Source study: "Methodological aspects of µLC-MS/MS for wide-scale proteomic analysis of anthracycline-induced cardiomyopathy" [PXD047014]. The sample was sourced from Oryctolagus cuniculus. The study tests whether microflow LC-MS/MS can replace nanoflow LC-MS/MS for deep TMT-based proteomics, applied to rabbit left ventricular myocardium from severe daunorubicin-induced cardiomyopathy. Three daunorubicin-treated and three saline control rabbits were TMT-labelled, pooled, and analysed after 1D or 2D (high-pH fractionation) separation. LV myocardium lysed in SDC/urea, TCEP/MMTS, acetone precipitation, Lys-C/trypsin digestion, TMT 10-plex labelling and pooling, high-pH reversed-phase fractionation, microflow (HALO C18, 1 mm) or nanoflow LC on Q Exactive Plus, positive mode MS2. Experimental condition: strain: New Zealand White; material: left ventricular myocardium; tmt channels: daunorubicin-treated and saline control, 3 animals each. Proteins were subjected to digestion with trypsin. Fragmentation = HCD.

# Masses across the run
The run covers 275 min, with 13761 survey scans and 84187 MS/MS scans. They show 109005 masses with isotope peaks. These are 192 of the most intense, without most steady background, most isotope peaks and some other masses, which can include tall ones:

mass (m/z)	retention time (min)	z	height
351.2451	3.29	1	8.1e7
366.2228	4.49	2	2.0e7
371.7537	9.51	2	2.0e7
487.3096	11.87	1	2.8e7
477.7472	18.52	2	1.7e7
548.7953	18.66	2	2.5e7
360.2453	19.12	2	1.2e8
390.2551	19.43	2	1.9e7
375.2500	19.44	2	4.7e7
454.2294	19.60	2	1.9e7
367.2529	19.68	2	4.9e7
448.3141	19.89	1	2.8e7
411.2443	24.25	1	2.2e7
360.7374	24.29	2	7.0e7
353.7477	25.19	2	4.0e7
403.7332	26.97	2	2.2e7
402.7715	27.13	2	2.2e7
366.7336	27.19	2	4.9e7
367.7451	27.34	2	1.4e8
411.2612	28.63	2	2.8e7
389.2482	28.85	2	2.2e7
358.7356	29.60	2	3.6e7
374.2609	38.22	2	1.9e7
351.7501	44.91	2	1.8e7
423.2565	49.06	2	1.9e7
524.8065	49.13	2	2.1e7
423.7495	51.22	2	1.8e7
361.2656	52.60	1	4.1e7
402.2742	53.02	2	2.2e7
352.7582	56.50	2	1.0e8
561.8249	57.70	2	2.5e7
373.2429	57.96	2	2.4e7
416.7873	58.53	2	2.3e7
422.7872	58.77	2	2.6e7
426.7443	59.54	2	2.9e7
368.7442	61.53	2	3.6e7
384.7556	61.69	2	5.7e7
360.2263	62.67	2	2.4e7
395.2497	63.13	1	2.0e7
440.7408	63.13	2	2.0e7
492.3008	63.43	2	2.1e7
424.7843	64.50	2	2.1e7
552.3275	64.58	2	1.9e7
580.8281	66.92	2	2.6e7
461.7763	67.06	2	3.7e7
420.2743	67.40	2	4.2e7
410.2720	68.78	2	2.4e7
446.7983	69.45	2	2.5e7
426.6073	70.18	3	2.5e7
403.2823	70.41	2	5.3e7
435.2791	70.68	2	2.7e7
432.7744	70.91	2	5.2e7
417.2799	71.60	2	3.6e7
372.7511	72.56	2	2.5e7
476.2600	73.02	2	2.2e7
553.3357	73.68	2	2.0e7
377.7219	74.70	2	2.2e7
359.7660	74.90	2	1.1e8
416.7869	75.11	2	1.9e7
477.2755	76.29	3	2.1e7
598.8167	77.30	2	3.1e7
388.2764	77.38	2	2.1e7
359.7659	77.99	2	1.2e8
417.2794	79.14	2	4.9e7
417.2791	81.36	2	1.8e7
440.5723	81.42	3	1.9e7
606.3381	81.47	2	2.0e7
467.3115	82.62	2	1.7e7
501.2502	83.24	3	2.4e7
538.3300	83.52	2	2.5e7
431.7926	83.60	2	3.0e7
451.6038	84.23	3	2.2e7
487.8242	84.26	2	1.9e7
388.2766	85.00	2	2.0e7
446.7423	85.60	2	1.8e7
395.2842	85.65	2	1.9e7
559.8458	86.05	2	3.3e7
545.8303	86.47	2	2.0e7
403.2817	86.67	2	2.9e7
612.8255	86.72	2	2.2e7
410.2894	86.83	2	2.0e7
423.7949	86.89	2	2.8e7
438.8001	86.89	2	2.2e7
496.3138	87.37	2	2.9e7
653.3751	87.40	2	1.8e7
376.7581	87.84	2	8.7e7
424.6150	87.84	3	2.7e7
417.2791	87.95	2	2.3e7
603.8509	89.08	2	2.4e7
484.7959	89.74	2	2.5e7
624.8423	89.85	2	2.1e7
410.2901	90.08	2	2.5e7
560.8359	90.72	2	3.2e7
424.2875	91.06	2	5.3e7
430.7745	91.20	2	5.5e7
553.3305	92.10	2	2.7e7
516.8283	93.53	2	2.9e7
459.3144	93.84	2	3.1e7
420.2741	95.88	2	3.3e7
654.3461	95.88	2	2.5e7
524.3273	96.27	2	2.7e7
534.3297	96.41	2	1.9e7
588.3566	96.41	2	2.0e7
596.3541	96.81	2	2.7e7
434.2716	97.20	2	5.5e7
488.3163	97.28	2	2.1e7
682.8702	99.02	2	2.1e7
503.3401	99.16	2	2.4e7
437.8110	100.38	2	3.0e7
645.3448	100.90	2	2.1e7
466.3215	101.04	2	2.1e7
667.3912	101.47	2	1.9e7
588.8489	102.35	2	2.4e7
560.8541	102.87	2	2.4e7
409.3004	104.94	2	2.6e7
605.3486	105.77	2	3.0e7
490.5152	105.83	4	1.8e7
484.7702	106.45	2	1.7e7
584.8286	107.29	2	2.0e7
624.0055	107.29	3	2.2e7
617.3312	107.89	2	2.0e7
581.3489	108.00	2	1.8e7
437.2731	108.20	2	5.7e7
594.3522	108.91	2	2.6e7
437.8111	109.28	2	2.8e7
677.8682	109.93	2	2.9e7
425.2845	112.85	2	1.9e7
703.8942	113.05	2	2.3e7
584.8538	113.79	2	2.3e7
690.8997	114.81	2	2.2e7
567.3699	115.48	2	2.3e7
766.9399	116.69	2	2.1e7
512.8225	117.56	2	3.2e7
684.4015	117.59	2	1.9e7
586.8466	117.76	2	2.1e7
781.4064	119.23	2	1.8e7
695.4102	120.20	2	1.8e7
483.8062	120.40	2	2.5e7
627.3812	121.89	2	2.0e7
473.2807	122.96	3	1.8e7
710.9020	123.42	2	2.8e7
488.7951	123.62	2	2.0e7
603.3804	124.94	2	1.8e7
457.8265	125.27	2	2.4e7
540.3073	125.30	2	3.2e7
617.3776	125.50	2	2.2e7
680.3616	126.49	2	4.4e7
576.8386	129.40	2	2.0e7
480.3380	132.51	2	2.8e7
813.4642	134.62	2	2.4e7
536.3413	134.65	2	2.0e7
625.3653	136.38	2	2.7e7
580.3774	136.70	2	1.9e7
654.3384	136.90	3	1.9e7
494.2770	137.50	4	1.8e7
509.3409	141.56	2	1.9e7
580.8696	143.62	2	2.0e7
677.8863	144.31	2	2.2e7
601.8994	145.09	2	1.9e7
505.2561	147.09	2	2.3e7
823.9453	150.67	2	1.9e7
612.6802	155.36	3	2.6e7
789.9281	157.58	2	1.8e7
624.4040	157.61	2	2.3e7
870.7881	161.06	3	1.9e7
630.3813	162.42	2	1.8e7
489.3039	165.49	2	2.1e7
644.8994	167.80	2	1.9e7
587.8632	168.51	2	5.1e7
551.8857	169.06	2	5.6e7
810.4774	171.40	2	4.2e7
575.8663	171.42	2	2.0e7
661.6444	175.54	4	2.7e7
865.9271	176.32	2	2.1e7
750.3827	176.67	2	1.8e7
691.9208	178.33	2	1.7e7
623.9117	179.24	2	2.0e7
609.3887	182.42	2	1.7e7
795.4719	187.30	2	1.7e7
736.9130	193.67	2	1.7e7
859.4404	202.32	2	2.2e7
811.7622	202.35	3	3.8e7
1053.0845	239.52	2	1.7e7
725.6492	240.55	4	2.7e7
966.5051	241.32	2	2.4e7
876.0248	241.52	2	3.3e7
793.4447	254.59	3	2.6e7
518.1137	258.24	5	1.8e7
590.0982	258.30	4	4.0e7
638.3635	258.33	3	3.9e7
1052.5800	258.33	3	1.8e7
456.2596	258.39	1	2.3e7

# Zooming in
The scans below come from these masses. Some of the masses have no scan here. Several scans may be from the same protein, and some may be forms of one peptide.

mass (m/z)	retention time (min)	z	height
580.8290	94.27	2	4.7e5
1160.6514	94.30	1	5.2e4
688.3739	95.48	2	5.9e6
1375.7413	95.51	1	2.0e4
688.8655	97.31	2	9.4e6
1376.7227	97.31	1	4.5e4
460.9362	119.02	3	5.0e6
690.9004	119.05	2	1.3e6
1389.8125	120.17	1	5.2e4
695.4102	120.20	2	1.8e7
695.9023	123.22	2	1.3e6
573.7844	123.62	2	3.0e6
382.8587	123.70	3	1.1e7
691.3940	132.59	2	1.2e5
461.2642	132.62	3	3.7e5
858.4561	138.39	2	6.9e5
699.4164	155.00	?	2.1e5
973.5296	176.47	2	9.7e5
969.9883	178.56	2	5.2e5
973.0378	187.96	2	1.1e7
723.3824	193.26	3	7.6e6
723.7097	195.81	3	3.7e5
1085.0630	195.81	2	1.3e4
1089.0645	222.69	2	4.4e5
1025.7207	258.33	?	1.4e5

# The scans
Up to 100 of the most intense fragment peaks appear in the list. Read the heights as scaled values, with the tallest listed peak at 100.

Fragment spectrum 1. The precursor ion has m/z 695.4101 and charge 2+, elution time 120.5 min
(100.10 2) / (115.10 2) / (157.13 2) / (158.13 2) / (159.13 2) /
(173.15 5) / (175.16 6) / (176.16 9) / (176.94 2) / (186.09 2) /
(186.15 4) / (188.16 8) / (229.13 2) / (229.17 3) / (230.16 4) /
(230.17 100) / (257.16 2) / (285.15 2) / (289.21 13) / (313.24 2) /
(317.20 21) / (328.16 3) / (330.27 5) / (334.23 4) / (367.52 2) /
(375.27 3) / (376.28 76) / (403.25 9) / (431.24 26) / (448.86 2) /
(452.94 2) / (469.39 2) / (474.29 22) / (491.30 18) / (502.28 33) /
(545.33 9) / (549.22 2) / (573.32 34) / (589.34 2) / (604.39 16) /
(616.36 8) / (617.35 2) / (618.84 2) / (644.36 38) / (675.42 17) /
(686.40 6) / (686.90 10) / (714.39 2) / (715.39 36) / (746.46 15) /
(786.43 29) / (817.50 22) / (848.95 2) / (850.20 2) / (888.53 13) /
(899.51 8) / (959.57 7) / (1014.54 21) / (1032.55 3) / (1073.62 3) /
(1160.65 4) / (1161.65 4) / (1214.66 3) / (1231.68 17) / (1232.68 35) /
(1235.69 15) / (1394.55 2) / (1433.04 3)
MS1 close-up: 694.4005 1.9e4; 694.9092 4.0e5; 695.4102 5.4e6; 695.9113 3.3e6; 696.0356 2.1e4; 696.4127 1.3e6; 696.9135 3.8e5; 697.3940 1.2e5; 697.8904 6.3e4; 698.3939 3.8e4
Peak assignments:
| m/z | ion |
|---|---|
| 186.09 | internal-NA |
| 230.17 | intact tag |
| 285.15 | internal-AAAA |
| 289.21 | a1 |
| 317.20 | b1 |
| 328.16 | internal-NAAA |
| 376.28 | y1 |
| 403.25 | a2 |
| 431.24 | b2 |
| 474.29 | a3 |
| 491.30 | y2 |
| 502.28 | b3 |
| 545.33 | a4 |
| 573.32 | b4 |
| 604.39 | y3 |
| 616.36 | a5 |
| 644.36 | b5 |
| 675.42 | y4 |
| 686.40 | p-H2O 2+ |
| 686.90 | p-NH3 2+ |
| 715.39 | b6 |
| 746.46 | y5 |
| 786.43 | b7 |
| 817.50 | y6 |
| 888.53 | y7 |
| 899.51 | b8 |
| 959.57 | y8 |
| 1014.54 | b9 |
| 1073.62 | y9 |
Best match: [TMT6plex]-SNAAAAALDK[TMT6plex] (99%)

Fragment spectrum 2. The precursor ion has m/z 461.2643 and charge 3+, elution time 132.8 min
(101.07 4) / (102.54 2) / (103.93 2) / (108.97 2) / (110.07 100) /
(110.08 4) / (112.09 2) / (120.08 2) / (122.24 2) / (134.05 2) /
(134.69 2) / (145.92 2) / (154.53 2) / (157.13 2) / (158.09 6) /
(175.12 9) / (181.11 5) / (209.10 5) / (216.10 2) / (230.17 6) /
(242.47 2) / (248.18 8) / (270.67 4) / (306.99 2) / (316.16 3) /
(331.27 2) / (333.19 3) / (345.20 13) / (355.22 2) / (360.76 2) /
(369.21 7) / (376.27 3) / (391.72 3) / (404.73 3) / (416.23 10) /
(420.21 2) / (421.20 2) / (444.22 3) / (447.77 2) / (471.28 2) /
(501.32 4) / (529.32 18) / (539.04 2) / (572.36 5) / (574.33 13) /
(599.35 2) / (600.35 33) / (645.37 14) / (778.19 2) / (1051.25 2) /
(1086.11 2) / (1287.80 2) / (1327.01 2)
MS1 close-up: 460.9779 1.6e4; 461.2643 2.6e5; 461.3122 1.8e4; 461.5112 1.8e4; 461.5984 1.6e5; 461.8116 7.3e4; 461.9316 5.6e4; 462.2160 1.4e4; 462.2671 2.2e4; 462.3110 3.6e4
Peak assignments:
| m/z | ion |
|---|---|
| 101.07 | immonium Q |
| 110.07 | immonium H |
| 112.09 | immonium R-NH3 |
| 158.09 | y1-NH3 |
| 175.12 | y1 |
| 181.11 | internal-AH-CO |
| 209.10 | internal-AH |
| 216.10 | internal-QS |
| 230.17 | intact tag |
| 316.16 | y3-NH3 |
| 333.19 | y3 |
| 345.20 | b1 |
| 369.21 | b5 2+ |
| 391.72 | y7 2+ |
| 404.73 | b6 2+ |
| 416.23 | b2 |
| 444.22 | y4-NH3 |
| 501.32 | a3 |
| 529.32 | b3 |
| 572.36 | a4 |
| 574.33 | y5 |
| 600.35 | b4 |
| 645.37 | y6 |
Best match: [TMT6plex]-N[Deamidated]ALAHALQSAR (99%)

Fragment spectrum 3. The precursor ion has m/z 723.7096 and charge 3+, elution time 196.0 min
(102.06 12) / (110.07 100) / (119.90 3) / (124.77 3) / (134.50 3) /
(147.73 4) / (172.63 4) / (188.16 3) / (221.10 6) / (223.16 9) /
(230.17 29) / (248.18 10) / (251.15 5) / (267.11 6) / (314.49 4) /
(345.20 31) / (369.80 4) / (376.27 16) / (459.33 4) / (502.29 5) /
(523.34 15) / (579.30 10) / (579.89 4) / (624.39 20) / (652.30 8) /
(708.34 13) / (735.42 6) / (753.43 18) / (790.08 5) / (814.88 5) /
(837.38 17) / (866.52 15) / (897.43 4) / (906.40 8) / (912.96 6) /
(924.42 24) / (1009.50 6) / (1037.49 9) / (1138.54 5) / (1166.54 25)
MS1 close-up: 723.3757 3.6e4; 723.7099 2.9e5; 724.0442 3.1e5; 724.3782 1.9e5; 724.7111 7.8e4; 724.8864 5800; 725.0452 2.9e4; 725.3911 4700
Peak assignments:
| m/z | ion |
|---|---|
| 102.06 | immonium E |
| 110.07 | immonium H |
| 223.16 | internal-HL-CO |
| 230.17 | intact tag |
| 251.15 | internal-HL |
| 267.11 | internal-EH |
| 345.20 | b1 |
| 376.27 | y1 |
| 502.29 | y6 2+ |
| 523.34 | y2 |
| 579.30 | b3 |
| 624.39 | y3 |
| 652.30 | b9 2+ |
| 708.34 | b4 |
| 735.42 | y4-H2O |
| 753.43 | y4 |
| 814.88 | b12-H2O 2+ |
| 837.38 | b5 |
| 866.52 | y5 |
| 897.43 | b13 2+ |
| 906.40 | b6-H2O |
| 912.96 | y13 2+ |
| 924.42 | b6 |
| 1009.50 | a7 |
| 1037.49 | b7 |
| 1138.54 | a8 |
| 1166.54 | b8 |
Best match: [TMT6plex]-N[Deamidated]AYEESLEHLETFK[TMT6plex] (99%)

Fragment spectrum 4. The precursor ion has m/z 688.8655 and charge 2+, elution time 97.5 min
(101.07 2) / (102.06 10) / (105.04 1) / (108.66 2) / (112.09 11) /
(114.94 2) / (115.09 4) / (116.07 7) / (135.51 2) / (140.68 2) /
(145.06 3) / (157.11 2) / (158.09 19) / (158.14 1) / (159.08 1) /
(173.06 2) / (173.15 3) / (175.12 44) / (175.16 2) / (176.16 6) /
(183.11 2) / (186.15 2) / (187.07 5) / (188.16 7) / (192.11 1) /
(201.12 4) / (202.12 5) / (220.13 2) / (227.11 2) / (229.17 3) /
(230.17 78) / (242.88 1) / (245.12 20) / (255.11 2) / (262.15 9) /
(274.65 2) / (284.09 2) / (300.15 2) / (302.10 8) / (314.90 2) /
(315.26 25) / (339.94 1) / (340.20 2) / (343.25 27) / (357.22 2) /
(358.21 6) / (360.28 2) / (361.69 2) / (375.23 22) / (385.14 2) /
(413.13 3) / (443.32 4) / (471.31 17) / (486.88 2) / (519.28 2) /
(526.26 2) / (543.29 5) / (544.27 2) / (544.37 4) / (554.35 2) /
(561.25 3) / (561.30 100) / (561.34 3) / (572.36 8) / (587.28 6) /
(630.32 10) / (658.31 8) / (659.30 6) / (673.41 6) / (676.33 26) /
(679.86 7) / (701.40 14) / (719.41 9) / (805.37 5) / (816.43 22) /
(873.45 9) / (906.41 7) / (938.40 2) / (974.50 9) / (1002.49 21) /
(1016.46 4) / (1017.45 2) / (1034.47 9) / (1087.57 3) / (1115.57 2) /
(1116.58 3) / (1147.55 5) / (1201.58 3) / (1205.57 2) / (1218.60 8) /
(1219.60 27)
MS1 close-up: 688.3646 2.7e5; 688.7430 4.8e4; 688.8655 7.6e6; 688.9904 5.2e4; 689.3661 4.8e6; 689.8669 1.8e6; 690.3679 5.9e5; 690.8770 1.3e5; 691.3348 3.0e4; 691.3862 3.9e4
Peak assignments:
| m/z | ion |
|---|---|
| 101.07 | immonium Q |
| 102.06 | immonium E |
| 112.09 | immonium R-NH3 |
| 145.06 | internal-N[Deamidated]G-CO |
| 157.11 | y1-H2O |
| 158.09 | y1-NH3 |
| 159.08 | internal-GE-CO |
| 173.06 | internal-N[Deamidated]G |
| 175.12 | y1 |
| 183.11 | internal-LS-H2O |
| 187.07 | internal-GE |
| 201.12 | internal-LS |
| 230.17 | intact tag |
| 245.12 | y2-NH3 |
| 262.15 | y2 |
| 284.09 | internal-EN[Deamidated]G-H2O |
| 300.15 | internal-GEL |
| 302.10 | internal-EN[Deamidated]G |
| 315.26 | a1 |
| 343.25 | b1 |
| 357.22 | y3-H2O |
| 358.21 | y3-NH3 |
| 375.23 | y3 |
| 443.32 | a2 |
| 471.31 | b2 |
| 543.29 | y5-H2O |
| 544.27 | y5-NH3 |
| 544.37 | a3 |
| 554.35 | b3-H2O |
| 561.30 | y5 |
| 572.36 | b3 |
| 658.31 | y6-H2O |
| 659.30 | y6-NH3 |
| 673.41 | a4 |
| 676.33 | y6 |
| 679.86 | p-H2O 2+ |
| 701.40 | b4 |
| 805.37 | y7 |
| 816.43 | b5 |
| 873.45 | b6 |
| 906.41 | y8 |
| 974.50 | a7 |
| 1002.49 | b7 |
| 1016.46 | y9-H2O |
| 1017.45 | y9-NH3 |
| 1034.47 | y9 |
| 1115.57 | b8 |
Best match: [TMT6plex]-LQTEN[Deamidated]GELSR (99%)

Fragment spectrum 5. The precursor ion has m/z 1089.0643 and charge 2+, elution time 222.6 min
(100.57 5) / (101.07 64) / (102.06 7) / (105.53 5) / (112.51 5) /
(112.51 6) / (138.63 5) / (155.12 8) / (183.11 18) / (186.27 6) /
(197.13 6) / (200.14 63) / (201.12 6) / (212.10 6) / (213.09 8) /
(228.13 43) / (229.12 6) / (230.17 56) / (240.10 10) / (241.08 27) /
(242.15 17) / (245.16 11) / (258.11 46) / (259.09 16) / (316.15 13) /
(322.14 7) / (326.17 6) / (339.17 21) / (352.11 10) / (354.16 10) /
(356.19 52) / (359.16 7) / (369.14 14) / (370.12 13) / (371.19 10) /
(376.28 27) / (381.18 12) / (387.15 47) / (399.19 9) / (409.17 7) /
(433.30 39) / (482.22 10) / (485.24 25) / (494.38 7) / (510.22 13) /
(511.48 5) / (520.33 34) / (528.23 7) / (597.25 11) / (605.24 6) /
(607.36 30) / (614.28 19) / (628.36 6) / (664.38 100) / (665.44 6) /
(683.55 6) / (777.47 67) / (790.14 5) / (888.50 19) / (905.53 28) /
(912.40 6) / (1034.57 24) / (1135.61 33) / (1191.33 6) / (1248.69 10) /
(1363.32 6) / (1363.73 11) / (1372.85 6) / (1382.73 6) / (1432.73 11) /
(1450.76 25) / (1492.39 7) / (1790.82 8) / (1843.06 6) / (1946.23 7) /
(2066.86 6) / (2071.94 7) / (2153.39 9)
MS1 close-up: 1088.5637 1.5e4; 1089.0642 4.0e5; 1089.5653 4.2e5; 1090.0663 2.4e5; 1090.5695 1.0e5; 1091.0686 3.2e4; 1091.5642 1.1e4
Peak assignments:
| m/z | ion |
|---|---|
| 101.07 | immonium Q |
| 102.06 | immonium E |
| 183.11 | internal-IS-H2O |
| 200.14 | a2 |
| 201.12 | internal-IS |
| 228.13 | b2 |
| 229.12 | internal-DL |
| 230.17 | intact tag |
| 240.10 | internal-QE-H2O |
| 241.08 | internal-EE-H2O |
| 242.15 | internal-LQ |
| 258.11 | internal-QE |
| 259.09 | internal-EE |
| 316.15 | internal-ISD |
| 339.17 | b3-NH3 |
| 356.19 | b3 |
| 359.16 | internal-TEQ |
| 369.14 | internal-QEE-H2O |
| 371.19 | internal-LQE |
| 376.28 | y1 |
| 387.15 | internal-QEE |
| 433.30 | y2 |
| 485.24 | b4 |
| 520.33 | y3 |
| 597.25 | b5-NH3 |
| 607.36 | y4 |
| 614.28 | b5 |
| 664.38 | y5 |
| 777.47 | y6 |
| 888.50 | y7-NH3 |
| 905.53 | y7 |
| 912.40 | b8-NH3 |
| 1034.57 | y8 |
| 1135.61 | y9 |
| 1363.73 | y11 |
| 1450.76 | y12 |
Best match: NLQEEISDLTEQLGSSGK[TMT6plex] (99%)

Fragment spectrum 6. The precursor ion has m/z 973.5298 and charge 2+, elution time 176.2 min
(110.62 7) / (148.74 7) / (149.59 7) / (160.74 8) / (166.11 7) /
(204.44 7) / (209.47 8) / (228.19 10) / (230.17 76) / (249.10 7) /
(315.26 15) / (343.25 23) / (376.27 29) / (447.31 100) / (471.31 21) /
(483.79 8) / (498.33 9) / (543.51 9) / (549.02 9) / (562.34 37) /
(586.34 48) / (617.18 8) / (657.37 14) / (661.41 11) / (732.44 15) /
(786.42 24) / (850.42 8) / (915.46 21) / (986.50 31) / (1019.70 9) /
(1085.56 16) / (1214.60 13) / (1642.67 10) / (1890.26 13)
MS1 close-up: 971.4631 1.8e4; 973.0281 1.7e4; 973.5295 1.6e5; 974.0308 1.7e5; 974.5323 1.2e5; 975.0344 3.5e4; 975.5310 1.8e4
Peak assignments:
| m/z | ion |
|---|---|
| 230.17 | intact tag |
| 315.26 | a1 |
| 343.25 | b1 |
| 376.27 | y1 |
| 447.31 | y2 |
| 471.31 | b2 |
| 562.34 | y3 |
| 586.34 | b3 |
| 657.37 | b4 |
| 661.41 | y4 |
| 732.44 | y5 |
| 786.42 | b5 |
| 915.46 | b6 |
| 986.50 | b7 |
| 1085.56 | b8 |
| 1214.60 | b9 |
Best match: [TMT6plex]-LQDAEEAVEAVN[Deamidated]AK[TMT6plex] (99%)

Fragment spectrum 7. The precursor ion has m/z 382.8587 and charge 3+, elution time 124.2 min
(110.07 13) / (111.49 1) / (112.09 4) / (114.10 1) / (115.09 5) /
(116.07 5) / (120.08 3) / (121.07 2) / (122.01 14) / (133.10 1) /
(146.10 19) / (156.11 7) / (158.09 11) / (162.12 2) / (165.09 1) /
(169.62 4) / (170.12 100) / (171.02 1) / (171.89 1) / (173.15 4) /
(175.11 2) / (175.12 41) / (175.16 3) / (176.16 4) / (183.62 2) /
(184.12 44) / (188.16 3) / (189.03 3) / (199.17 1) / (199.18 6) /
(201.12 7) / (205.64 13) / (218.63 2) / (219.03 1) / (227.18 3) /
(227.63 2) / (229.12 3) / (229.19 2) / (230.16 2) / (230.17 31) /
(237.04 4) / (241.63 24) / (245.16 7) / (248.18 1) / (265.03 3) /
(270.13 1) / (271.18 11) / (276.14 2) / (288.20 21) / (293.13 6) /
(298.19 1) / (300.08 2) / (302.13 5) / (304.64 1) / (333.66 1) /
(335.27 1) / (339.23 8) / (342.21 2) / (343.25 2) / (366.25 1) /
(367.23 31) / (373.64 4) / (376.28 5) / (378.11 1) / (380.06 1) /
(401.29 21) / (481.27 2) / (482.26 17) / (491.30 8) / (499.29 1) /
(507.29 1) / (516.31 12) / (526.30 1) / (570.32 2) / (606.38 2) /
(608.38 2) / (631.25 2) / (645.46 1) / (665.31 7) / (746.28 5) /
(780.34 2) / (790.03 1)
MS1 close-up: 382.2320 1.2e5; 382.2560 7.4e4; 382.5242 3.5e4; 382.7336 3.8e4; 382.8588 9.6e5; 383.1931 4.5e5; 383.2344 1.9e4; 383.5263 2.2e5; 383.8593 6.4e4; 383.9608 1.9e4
Peak assignments:
| m/z | ion |
|---|---|
| 110.07 | immonium H |
| 112.09 | immonium R-NH3 |
| 158.09 | y1-NH3 |
| 175.12 | y1 |
| 184.12 | b1 2+ |
| 199.18 | internal-LL-CO |
| 201.12 | internal-DL-CO |
| 227.18 | internal-LL |
| 229.12 | internal-DL |
| 230.17 | intact tag |
| 237.04 | internal-DC[Methylthio]-CO |
| 241.63 | b2 2+ |
| 265.03 | internal-DC[Methylthio] |
| 271.18 | y2-NH3 |
| 288.20 | y2 |
| 339.23 | a1 |
| 367.23 | b1 |
| 373.64 | b4 2+ |
| 378.11 | internal-C[Methylthio]DL |
| 380.06 | internal-DC[Methylthio]D |
| 401.29 | y3 |
| 482.26 | b2 |
| 499.29 | y4-NH3 |
| 516.31 | y4 |
| 631.25 | b3 |
| 665.31 | y5 |
| 746.28 | b4 |
| 780.34 | y6 |
Best match: [TMT6plex]-HDC[Methylthio]DLLR (99%)

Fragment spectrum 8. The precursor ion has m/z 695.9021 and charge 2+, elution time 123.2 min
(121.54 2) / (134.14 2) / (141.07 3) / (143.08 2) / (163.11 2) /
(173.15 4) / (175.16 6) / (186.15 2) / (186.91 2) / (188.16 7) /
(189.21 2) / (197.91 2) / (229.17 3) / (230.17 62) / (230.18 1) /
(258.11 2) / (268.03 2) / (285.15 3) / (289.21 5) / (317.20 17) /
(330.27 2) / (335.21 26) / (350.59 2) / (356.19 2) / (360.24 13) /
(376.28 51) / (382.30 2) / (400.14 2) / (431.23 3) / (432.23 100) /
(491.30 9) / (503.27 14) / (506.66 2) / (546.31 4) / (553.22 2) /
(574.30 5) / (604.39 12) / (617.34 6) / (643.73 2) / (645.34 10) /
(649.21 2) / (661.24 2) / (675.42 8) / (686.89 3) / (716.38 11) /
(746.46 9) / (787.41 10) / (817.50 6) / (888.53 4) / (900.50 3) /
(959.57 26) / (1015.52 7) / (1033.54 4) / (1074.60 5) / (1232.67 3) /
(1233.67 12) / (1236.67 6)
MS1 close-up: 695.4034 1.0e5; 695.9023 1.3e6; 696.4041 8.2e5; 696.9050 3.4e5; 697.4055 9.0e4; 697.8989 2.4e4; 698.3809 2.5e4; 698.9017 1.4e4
Relative to scan 1, this peptide measures about 0.98 Da heavier. Shared peaks include scan 1's y1, y2, y3, y4, y5, y6, y7 and y8. Moved by the same mass: that scan's b2 to 432.23, b3 to 503.27, b4 to 574.30, b5 to 645.34, b6 to 716.38.
Peak assignments:
| m/z | ion |
|---|---|
| 143.08 | internal-AA |
| 230.17 | intact tag |
| 258.11 | internal-N[Deamidated]AA |
| 285.15 | internal-AAAA |
| 289.21 | a1 |
| 317.20 | b1 |
| 376.28 | y1 |
| 432.23 | b2 |
| 491.30 | y2 |
| 503.27 | b3 |
| 546.31 | a4 |
| 574.30 | b4 |
| 604.39 | y3 |
| 617.34 | a5 |
| 645.34 | b5 |
| 675.42 | y4 |
| 686.89 | p-H2O 2+ |
| 716.38 | b6 |
| 746.46 | y5 |
| 787.41 | b7 |
| 817.50 | y6 |
| 888.53 | y7 |
| 900.50 | b8 |
| 959.57 | y8 |
| 1015.52 | b9 |
| 1074.60 | y9 |
Best match: [TMT6plex]-SN[Deamidated]AAAAALDK[TMT6plex] (99%)

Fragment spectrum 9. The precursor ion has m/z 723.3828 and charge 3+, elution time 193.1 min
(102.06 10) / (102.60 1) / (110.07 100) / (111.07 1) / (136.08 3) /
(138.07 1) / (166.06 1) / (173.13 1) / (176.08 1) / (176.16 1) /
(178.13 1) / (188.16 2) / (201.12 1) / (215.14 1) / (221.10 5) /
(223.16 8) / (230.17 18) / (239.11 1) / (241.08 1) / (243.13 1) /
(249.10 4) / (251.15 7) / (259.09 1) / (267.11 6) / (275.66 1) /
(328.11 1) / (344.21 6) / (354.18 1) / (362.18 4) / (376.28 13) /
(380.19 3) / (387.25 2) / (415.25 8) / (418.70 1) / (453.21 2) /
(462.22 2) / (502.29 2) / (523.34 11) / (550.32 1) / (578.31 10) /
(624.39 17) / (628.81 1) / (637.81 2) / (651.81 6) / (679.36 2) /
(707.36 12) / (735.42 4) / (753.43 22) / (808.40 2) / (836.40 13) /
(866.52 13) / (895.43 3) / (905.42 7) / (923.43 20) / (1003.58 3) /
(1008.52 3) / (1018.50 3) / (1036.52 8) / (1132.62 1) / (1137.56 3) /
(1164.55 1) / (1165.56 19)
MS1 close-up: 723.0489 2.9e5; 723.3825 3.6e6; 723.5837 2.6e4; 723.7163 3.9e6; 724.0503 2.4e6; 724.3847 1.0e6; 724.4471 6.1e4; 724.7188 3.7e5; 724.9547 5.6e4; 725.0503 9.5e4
Compared with scan 3, this peptide measures about 0.98 Da lighter. The peaks in common include that scan's y1, y2, y3, y4, y5 and y6 2+. Shifted by that mass: that scan's b1 to 344.21, b3 to 578.31, b4 to 707.36, b5 to 836.40, b6 to 923.43.
Peak assignments:
| m/z | ion |
|---|---|
| 102.06 | immonium E |
| 110.07 | immonium H |
| 136.08 | immonium Y |
| 173.13 | internal-SL-CO |
| 201.12 | internal-SL |
| 215.14 | internal-LE-CO |
| 223.16 | internal-HL-CO |
| 230.17 | intact tag |
| 239.11 | internal-EH-CO |
| 241.08 | internal-EE-H2O |
| 243.13 | internal-LE |
| 249.10 | internal-EH-H2O |
| 251.15 | internal-HL |
| 259.09 | internal-EE |
| 267.11 | internal-EH |
| 344.21 | b1 |
| 362.18 | internal-LEH-H2O |
| 376.28 | y1 |
| 380.19 | internal-LEH |
| 387.25 | a2 |
| 415.25 | b2 |
| 502.29 | y6 2+ |
| 523.34 | y2 |
| 550.32 | a3 |
| 578.31 | b3 |
| 624.39 | y3 |
| 651.81 | b9 2+ |
| 679.36 | a4 |
| 707.36 | b4 |
| 735.42 | y4-H2O |
| 753.43 | y4 |
| 808.40 | a5 |
| 836.40 | b5 |
| 866.52 | y5 |
| 895.43 | a6 |
| 905.42 | b6-H2O |
| 923.43 | b6 |
| 1003.58 | y6 |
| 1008.52 | a7 |
| 1018.50 | b7-H2O |
| 1036.52 | b7 |
| 1132.62 | y7 |
| 1137.56 | a8 |
| 1165.56 | b8 |
Best match: [TMT6plex]-NAYEESLEHLETFK[TMT6plex] (99%)

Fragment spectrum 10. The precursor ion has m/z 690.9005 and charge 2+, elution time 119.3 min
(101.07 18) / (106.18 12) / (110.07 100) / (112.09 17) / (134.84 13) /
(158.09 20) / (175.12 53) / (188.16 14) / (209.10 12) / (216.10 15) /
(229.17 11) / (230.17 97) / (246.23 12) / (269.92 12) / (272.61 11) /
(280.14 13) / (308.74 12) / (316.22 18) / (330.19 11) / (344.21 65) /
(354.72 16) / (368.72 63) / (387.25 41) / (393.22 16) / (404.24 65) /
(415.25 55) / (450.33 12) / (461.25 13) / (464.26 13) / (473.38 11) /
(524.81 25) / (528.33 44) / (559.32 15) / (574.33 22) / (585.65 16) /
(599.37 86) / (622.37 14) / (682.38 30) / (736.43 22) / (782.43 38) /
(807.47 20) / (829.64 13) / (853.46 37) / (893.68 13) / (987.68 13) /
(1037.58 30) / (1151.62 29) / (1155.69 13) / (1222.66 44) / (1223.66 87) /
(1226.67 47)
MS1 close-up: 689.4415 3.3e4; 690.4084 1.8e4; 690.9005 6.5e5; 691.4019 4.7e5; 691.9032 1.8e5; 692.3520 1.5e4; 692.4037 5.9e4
Compared with scan 2, this peptide measures about 0.98 Da lighter. Recurring here: that scan's y1 and y5. Shifted by that mass, divided by the ion's charge: that scan's b1 to 344.21, b2 to 415.25, b3 to 528.33, b4 to 599.37, b5 2+ to 368.72.
Peak assignments:
| m/z | ion |
|---|---|
| 101.07 | immonium Q |
| 110.07 | immonium H |
| 112.09 | immonium R-NH3 |
| 158.09 | y1-NH3 |
| 175.12 | y1 |
| 209.10 | internal-AH |
| 216.10 | internal-QS |
| 230.17 | intact tag |
| 280.14 | internal-AHA |
| 316.22 | a1 |
| 344.21 | b1 |
| 368.72 | b5 2+ |
| 387.25 | a2 |
| 393.22 | internal-ALAH |
| 404.24 | b6 2+ |
| 415.25 | b2 |
| 461.25 | y4 |
| 524.81 | b8 2+ |
| 528.33 | b3 |
| 559.32 | b9-H2O 2+ |
| 574.33 | y5 |
| 599.37 | b4 |
| 682.38 | p-NH3 2+ |
| 736.43 | b5 |
| 782.43 | y7 |
| 807.47 | b6 |
| 853.46 | y8 |
| 1037.58 | y10 |
Best match: [TMT6plex]-NALAHALQSAR (99%)

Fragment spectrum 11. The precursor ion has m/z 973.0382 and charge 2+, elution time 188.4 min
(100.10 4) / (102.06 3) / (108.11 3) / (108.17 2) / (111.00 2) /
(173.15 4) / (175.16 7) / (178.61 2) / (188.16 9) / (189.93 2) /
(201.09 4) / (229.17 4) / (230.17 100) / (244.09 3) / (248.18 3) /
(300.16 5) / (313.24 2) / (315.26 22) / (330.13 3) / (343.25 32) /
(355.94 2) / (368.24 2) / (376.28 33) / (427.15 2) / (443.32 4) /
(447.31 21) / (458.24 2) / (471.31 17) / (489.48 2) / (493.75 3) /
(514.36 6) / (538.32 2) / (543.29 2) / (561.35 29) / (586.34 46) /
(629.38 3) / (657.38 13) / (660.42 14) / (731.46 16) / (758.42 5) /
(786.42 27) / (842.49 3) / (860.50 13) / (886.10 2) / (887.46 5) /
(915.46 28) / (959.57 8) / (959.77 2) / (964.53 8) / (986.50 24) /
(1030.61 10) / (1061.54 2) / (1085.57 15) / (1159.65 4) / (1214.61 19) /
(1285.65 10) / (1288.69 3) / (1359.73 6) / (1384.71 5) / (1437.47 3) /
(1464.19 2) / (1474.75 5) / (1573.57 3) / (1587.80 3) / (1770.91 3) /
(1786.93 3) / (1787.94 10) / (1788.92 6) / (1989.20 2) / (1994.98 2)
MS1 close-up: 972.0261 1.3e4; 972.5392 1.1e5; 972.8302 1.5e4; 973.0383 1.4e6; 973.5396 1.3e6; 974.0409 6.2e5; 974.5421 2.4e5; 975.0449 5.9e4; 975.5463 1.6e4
Relative to scan 6, the neutral mass is about 0.98 Da lighter. Recurring here: scan 6's b4, b5, b6, b7, b8, b9, y1 and y2. Moved by the same mass: scan 6's y3 to 561.35, y4 to 660.42, y5 to 731.46.
Peak assignments:
| m/z | ion |
|---|---|
| 102.06 | immonium E |
| 201.09 | internal-AE |
| 230.17 | intact tag |
| 244.09 | internal-QD |
| 300.16 | internal-EAV |
| 315.26 | a1 |
| 330.13 | internal-AEE |
| 343.25 | b1 |
| 376.28 | y1 |
| 443.32 | a2 |
| 447.31 | y2 |
| 471.31 | b2 |
| 561.35 | y3 |
| 586.34 | b3 |
| 629.38 | a4 |
| 657.38 | b4 |
| 660.42 | y4 |
| 731.46 | y5 |
| 758.42 | a5 |
| 786.42 | b5 |
| 842.49 | y6-H2O |
| 860.50 | y6 |
| 887.46 | a6 |
| 915.46 | b6 |
| 959.57 | y7 |
| 964.53 | p-NH3 2+ |
| 986.50 | b7 |
| 1030.61 | y8 |
| 1085.57 | b8 |
| 1159.65 | y9 |
| 1214.61 | b9 |
| 1285.65 | b10 |
| 1288.69 | y10 |
| 1359.73 | y11 |
| 1384.71 | b11 |
| 1474.75 | y12 |
Best match: [TMT6plex]-LQDAEEAVEAVNAK[TMT6plex] (99%)

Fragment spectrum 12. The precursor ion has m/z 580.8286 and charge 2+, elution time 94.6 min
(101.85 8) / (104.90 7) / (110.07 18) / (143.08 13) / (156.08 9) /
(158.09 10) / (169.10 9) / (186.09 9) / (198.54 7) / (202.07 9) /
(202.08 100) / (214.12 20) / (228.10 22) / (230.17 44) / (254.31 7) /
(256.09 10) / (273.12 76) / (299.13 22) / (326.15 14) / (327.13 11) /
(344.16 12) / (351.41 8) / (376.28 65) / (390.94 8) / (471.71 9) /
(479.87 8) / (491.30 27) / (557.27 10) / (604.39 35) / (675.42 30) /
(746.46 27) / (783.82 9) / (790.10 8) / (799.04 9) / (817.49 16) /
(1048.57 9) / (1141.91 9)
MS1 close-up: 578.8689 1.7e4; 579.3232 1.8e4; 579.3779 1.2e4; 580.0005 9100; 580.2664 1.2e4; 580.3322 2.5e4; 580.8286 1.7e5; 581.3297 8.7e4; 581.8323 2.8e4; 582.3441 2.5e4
Compared with scan 1, the neutral mass is about 229.16 Da lighter. The peaks in common include scan 1's y1, y2, y3, y4, y5 and y6. Moved by the same mass: scan 1's b2 to 202.08, b3 to 273.12, b4 to 344.16, b7 to 557.27.
Peak assignments:
| m/z | ion |
|---|---|
| 143.08 | internal-AA |
| 158.09 | internal-NA-CO |
| 186.09 | internal-NA |
| 202.08 | b2 |
| 214.12 | internal-AAA |
| 230.17 | intact tag |
| 256.09 | b3-NH3 |
| 273.12 | b3 |
| 326.15 | b4-H2O |
| 327.13 | b4-NH3 |
| 344.16 | b4 |
| 376.28 | y1 |
| 491.30 | y2 |
| 557.27 | b7 |
| 604.39 | y3 |
| 675.42 | y4 |
| 746.46 | y5 |
| 817.49 | y6 |
Best match: SNAAAAALDK[TMT6plex] (99%)

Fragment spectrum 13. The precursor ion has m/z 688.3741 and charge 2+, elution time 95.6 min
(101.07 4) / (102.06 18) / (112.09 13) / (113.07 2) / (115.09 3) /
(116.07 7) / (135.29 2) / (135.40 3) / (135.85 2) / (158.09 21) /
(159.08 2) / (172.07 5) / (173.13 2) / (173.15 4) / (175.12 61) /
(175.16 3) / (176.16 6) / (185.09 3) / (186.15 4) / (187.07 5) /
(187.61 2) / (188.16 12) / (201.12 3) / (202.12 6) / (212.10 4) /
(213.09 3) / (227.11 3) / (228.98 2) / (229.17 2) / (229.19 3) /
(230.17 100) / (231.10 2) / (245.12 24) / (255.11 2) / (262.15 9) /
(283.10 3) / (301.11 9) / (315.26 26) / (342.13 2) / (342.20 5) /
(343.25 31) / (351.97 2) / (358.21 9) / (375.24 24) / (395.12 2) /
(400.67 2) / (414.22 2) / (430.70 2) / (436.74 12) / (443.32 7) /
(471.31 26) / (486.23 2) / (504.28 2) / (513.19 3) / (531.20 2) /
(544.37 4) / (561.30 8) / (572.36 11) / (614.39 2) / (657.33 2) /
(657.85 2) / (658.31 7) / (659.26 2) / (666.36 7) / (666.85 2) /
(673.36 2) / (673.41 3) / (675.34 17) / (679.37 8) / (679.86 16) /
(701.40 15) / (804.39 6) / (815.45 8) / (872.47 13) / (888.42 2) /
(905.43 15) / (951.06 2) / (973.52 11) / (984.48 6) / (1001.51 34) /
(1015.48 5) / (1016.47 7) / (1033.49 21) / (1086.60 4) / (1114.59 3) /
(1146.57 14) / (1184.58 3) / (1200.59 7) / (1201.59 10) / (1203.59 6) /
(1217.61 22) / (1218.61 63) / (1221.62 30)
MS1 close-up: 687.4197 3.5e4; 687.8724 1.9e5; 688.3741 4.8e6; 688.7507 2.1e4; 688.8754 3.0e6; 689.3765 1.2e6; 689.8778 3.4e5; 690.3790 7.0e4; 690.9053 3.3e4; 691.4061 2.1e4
Against scan 4, the neutral mass is about 0.98 Da lighter. Recurring here: scan 4's b1, b2, b3, b4, y1, y2, y3 and y5. Moved by the same mass: that scan's b5 to 815.45, b6 to 872.47, b7 to 1001.51, b8 to 1114.59, y6 to 675.34.
Peak assignments:
| m/z | ion |
|---|---|
| 101.07 | immonium Q |
| 102.06 | immonium E |
| 112.09 | immonium R-NH3 |
| 158.09 | y1-NH3 |
| 159.08 | internal-GE-CO |
| 172.07 | internal-NG |
| 173.13 | internal-LS-CO |
| 175.12 | y1 |
| 187.07 | internal-GE |
| 201.12 | internal-LS |
| 213.09 | internal-TE-H2O |
| 230.17 | intact tag |
| 231.10 | internal-TE |
| 245.12 | y2-NH3 |
| 262.15 | y2 |
| 283.10 | internal-ENG-H2O |
| 301.11 | internal-ENG |
| 315.26 | a1 |
| 343.25 | b1 |
| 358.21 | y3-NH3 |
| 375.24 | y3 |
| 443.32 | a2 |
| 471.31 | b2 |
| 504.28 | y4 |
| 544.37 | a3 |
| 561.30 | y5 |
| 572.36 | b3 |
| 657.33 | y6-H2O |
| 658.31 | y6-NH3 |
| 673.41 | a4 |
| 675.34 | y6 |
| 679.37 | p-H2O 2+ |
| 679.86 | p-NH3 2+ |
| 701.40 | b4 |
| 804.39 | y7 |
| 815.45 | b5 |
| 872.47 | b6 |
| 905.43 | y8 |
| 973.52 | a7 |
| 984.48 | b7-NH3 |
| 1001.51 | b7 |
| 1015.48 | y9-H2O |
| 1016.47 | y9-NH3 |
| 1033.49 | y9 |
| 1086.60 | a8 |
| 1114.59 | b8 |
Best match: [TMT6plex]-LQTENGELSR (99%)

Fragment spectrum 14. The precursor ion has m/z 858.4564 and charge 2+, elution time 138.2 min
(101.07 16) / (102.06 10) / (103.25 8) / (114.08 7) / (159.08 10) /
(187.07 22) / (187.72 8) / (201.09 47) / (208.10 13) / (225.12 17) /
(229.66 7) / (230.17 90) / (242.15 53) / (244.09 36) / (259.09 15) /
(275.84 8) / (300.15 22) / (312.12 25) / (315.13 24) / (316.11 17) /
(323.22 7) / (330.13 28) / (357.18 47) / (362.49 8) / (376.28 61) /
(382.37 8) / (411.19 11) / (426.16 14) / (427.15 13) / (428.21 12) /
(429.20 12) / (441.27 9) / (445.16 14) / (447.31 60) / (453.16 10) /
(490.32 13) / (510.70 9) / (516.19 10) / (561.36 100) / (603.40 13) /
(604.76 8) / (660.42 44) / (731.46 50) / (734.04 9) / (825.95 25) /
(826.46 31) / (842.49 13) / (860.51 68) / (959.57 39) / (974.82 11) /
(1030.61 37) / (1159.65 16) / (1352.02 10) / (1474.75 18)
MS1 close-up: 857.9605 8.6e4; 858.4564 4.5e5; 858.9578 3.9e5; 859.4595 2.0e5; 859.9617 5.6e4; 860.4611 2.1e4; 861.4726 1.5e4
Relative to scan 11, the neutral mass is about 229.16 Da lighter. The peaks in common include scan 11's y3, y4, y5, y6, y7, y8, y9 and y12. Shifted by that mass: that scan's b2 to 242.15, b3 to 357.18, b4 to 428.21.
Peak assignments:
| m/z | ion |
|---|---|
| 101.07 | immonium Q |
| 102.06 | immonium E |
| 159.08 | internal-DA-CO |
| 187.07 | internal-DA |
| 201.09 | internal-AE |
| 225.12 | b2-NH3 |
| 230.17 | intact tag |
| 242.15 | b2 |
| 244.09 | internal-QD |
| 259.09 | internal-EE |
| 300.15 | internal-EAV |
| 312.12 | internal-AEE-H2O |
| 315.13 | internal-QDA |
| 316.11 | internal-DAE |
| 330.13 | internal-AEE |
| 357.18 | b3 |
| 376.28 | y1 |
| 411.19 | b4-NH3 |
| 428.21 | b4 |
| 429.20 | internal-EEAV |
| 445.16 | internal-DAEE |
| 447.31 | y2 |
| 561.36 | y3 |
| 660.42 | y4 |
| 731.46 | y5 |
| 842.49 | y6-H2O |
| 860.51 | y6 |
| 959.57 | y7 |
| 1030.61 | y8 |
| 1159.65 | y9 |
| 1474.75 | y12 |
Best match: LQDAEEAVEAVNAK[TMT6plex] (99%)

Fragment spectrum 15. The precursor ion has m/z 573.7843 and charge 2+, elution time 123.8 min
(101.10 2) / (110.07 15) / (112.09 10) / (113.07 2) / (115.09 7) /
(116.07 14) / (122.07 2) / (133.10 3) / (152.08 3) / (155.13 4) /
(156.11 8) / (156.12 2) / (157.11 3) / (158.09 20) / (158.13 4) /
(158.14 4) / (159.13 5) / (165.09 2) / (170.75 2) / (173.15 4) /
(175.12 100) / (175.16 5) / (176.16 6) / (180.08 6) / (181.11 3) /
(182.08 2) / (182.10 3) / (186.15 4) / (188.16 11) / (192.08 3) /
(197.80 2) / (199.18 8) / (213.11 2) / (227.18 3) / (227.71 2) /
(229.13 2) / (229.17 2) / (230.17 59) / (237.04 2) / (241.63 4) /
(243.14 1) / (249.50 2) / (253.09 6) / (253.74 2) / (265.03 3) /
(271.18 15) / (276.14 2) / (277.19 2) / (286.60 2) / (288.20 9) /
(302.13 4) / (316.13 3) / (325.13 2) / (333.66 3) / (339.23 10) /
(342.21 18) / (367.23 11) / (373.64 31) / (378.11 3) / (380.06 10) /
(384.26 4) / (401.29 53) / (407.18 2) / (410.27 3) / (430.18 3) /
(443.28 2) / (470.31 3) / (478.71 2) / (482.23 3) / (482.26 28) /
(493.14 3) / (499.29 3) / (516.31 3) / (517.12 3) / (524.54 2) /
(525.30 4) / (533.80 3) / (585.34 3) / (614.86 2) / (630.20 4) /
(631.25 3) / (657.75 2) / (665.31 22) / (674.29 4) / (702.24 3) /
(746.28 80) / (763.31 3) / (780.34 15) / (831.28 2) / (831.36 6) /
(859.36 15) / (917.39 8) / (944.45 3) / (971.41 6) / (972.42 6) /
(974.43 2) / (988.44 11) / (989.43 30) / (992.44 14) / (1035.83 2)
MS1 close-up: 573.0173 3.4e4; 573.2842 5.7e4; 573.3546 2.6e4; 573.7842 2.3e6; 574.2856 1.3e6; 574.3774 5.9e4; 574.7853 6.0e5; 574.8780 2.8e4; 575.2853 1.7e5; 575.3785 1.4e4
Same neutral mass as scan 7, in a different charge state and at about the same time. The peaks in common include that scan's b4, b4 2+, y1, y2, y3, y4, y5 and y6.
Peak assignments:
| m/z | ion |
|---|---|
| 110.07 | immonium H |
| 112.09 | immonium R-NH3 |
| 157.11 | y1-H2O |
| 158.09 | y1-NH3 |
| 175.12 | y1 |
| 199.18 | internal-LL-CO |
| 227.18 | internal-LL |
| 230.17 | intact tag |
| 237.04 | internal-DC[Methylthio]-CO |
| 265.03 | internal-DC[Methylthio] |
| 271.18 | y2-NH3 |
| 288.20 | y2 |
| 339.23 | a1 |
| 367.23 | b1 |
| 373.64 | b4 2+ |
| 378.11 | internal-C[Methylthio]DL |
| 380.06 | internal-DC[Methylthio]D |
| 384.26 | y3-NH3 |
| 401.29 | y3 |
| 430.18 | b5 2+ |
| 482.26 | b2 |
| 493.14 | internal-DC[Methylthio]DL |
| 499.29 | y4-NH3 |
| 516.31 | y4 |
| 631.25 | b3 |
| 665.31 | y5 |
| 746.28 | b4 |
| 763.31 | y6-NH3 |
| 780.34 | y6 |
| 831.36 | a5 |
| 859.36 | b5 |
Best match: [TMT6plex]-HDC[Methylthio]DLLR (99%)

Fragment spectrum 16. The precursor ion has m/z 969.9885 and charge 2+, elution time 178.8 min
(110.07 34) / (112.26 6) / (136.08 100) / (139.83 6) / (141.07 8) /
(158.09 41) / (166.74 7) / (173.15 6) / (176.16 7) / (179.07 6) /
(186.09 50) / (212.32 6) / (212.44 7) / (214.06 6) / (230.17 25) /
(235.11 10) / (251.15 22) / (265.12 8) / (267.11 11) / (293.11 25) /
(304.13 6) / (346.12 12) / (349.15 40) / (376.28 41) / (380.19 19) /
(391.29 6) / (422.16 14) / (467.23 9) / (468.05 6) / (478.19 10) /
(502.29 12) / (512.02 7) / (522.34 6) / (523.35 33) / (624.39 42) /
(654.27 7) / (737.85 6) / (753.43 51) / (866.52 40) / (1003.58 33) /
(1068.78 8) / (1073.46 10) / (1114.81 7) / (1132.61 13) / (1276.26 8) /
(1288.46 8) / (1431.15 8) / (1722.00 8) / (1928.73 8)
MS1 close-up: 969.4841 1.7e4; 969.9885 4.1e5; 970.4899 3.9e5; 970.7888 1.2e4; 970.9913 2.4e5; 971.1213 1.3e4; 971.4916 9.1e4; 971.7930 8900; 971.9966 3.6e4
Against scan 9, the neutral mass is about 229.16 Da lighter. Shared peaks include scan 9's y1, y2, y3, y4, y5, y6 and y7. Shifted by that mass: that scan's b2 to 186.09, b3 to 349.15, b4 to 478.19.
Peak assignments:
| m/z | ion |
|---|---|
| 110.07 | immonium H |
| 136.08 | immonium Y |
| 158.09 | a2 |
| 186.09 | b2 |
| 230.17 | intact tag |
| 235.11 | internal-AY |
| 251.15 | internal-HL |
| 265.12 | internal-YE-CO |
| 267.11 | internal-EH |
| 293.11 | internal-YE |
| 346.12 | internal-EES |
| 349.15 | b3 |
| 376.28 | y1 |
| 380.19 | internal-LEH |
| 422.16 | internal-YEE |
| 467.23 | internal-SLEH |
| 478.19 | b4 |
| 523.35 | y2 |
| 624.39 | y3 |
| 753.43 | y4 |
| 866.52 | y5 |
| 1003.58 | y6 |
| 1073.46 | b9 |
| 1132.61 | y7 |
Best match: NAYEESLEHLETFK[TMT6plex] (99%)

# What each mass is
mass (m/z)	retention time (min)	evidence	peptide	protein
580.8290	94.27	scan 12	SNAAAAALDK[TMT6plex]	MYH7
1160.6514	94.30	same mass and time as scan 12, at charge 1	SNAAAAALDK[TMT6plex]	MYH7
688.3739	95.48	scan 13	[TMT6plex]-LQTENGELSR	MYH7
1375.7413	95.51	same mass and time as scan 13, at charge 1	[TMT6plex]-LQTENGELSR	MYH7
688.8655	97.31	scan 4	[TMT6plex]-LQTEN[Deamidated]GELSR	MYH7
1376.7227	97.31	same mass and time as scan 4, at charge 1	[TMT6plex]-LQTEN[Deamidated]GELSR	MYH7
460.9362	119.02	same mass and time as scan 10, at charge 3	[TMT6plex]-NALAHALQSAR	MYH7
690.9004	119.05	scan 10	[TMT6plex]-NALAHALQSAR	MYH7
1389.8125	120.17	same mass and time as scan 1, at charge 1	[TMT6plex]-SNAAAAALDK[TMT6plex]	MYH7
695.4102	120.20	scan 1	[TMT6plex]-SNAAAAALDK[TMT6plex]	MYH7
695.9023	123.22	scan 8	[TMT6plex]-SN[Deamidated]AAAAALDK[TMT6plex]	MYH7
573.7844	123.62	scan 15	[TMT6plex]-HDC[Methylthio]DLLR	MYH7
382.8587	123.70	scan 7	[TMT6plex]-HDC[Methylthio]DLLR	MYH7
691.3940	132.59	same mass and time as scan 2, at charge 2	[TMT6plex]-N[Deamidated]ALAHALQSAR	MYH7
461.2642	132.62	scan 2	[TMT6plex]-N[Deamidated]ALAHALQSAR	MYH7
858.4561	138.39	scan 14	LQDAEEAVEAVNAK[TMT6plex]	MYH7
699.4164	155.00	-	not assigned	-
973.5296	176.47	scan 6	[TMT6plex]-LQDAEEAVEAVN[Deamidated]AK[TMT6plex]	MYH7
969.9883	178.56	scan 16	NAYEESLEHLETFK[TMT6plex]	MYH7
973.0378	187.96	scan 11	[TMT6plex]-LQDAEEAVEAVNAK[TMT6plex]	MYH7
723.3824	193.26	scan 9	[TMT6plex]-NAYEESLEHLETFK[TMT6plex]	MYH7
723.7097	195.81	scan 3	[TMT6plex]-N[Deamidated]AYEESLEHLETFK[TMT6plex]	MYH7
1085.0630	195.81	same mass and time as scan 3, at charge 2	[TMT6plex]-N[Deamidated]AYEESLEHLETFK[TMT6plex]	MYH7
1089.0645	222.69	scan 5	NLQEEISDLTEQLGSSGK[TMT6plex]	MYH7
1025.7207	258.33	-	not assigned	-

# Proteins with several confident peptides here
- Scans 1, 2, 3, 4, 5, 6, 7, 8, 9, 10, 11, 12, 13, 14, 15 and 16: 7 peptides of Myosin-7 (MYH7, G1TW48). These scans cover residues 1280-1289, 1327-1344, 1397-1410, 1435-1444, 1486-1499 and 1504-1521 of its 1935 residues.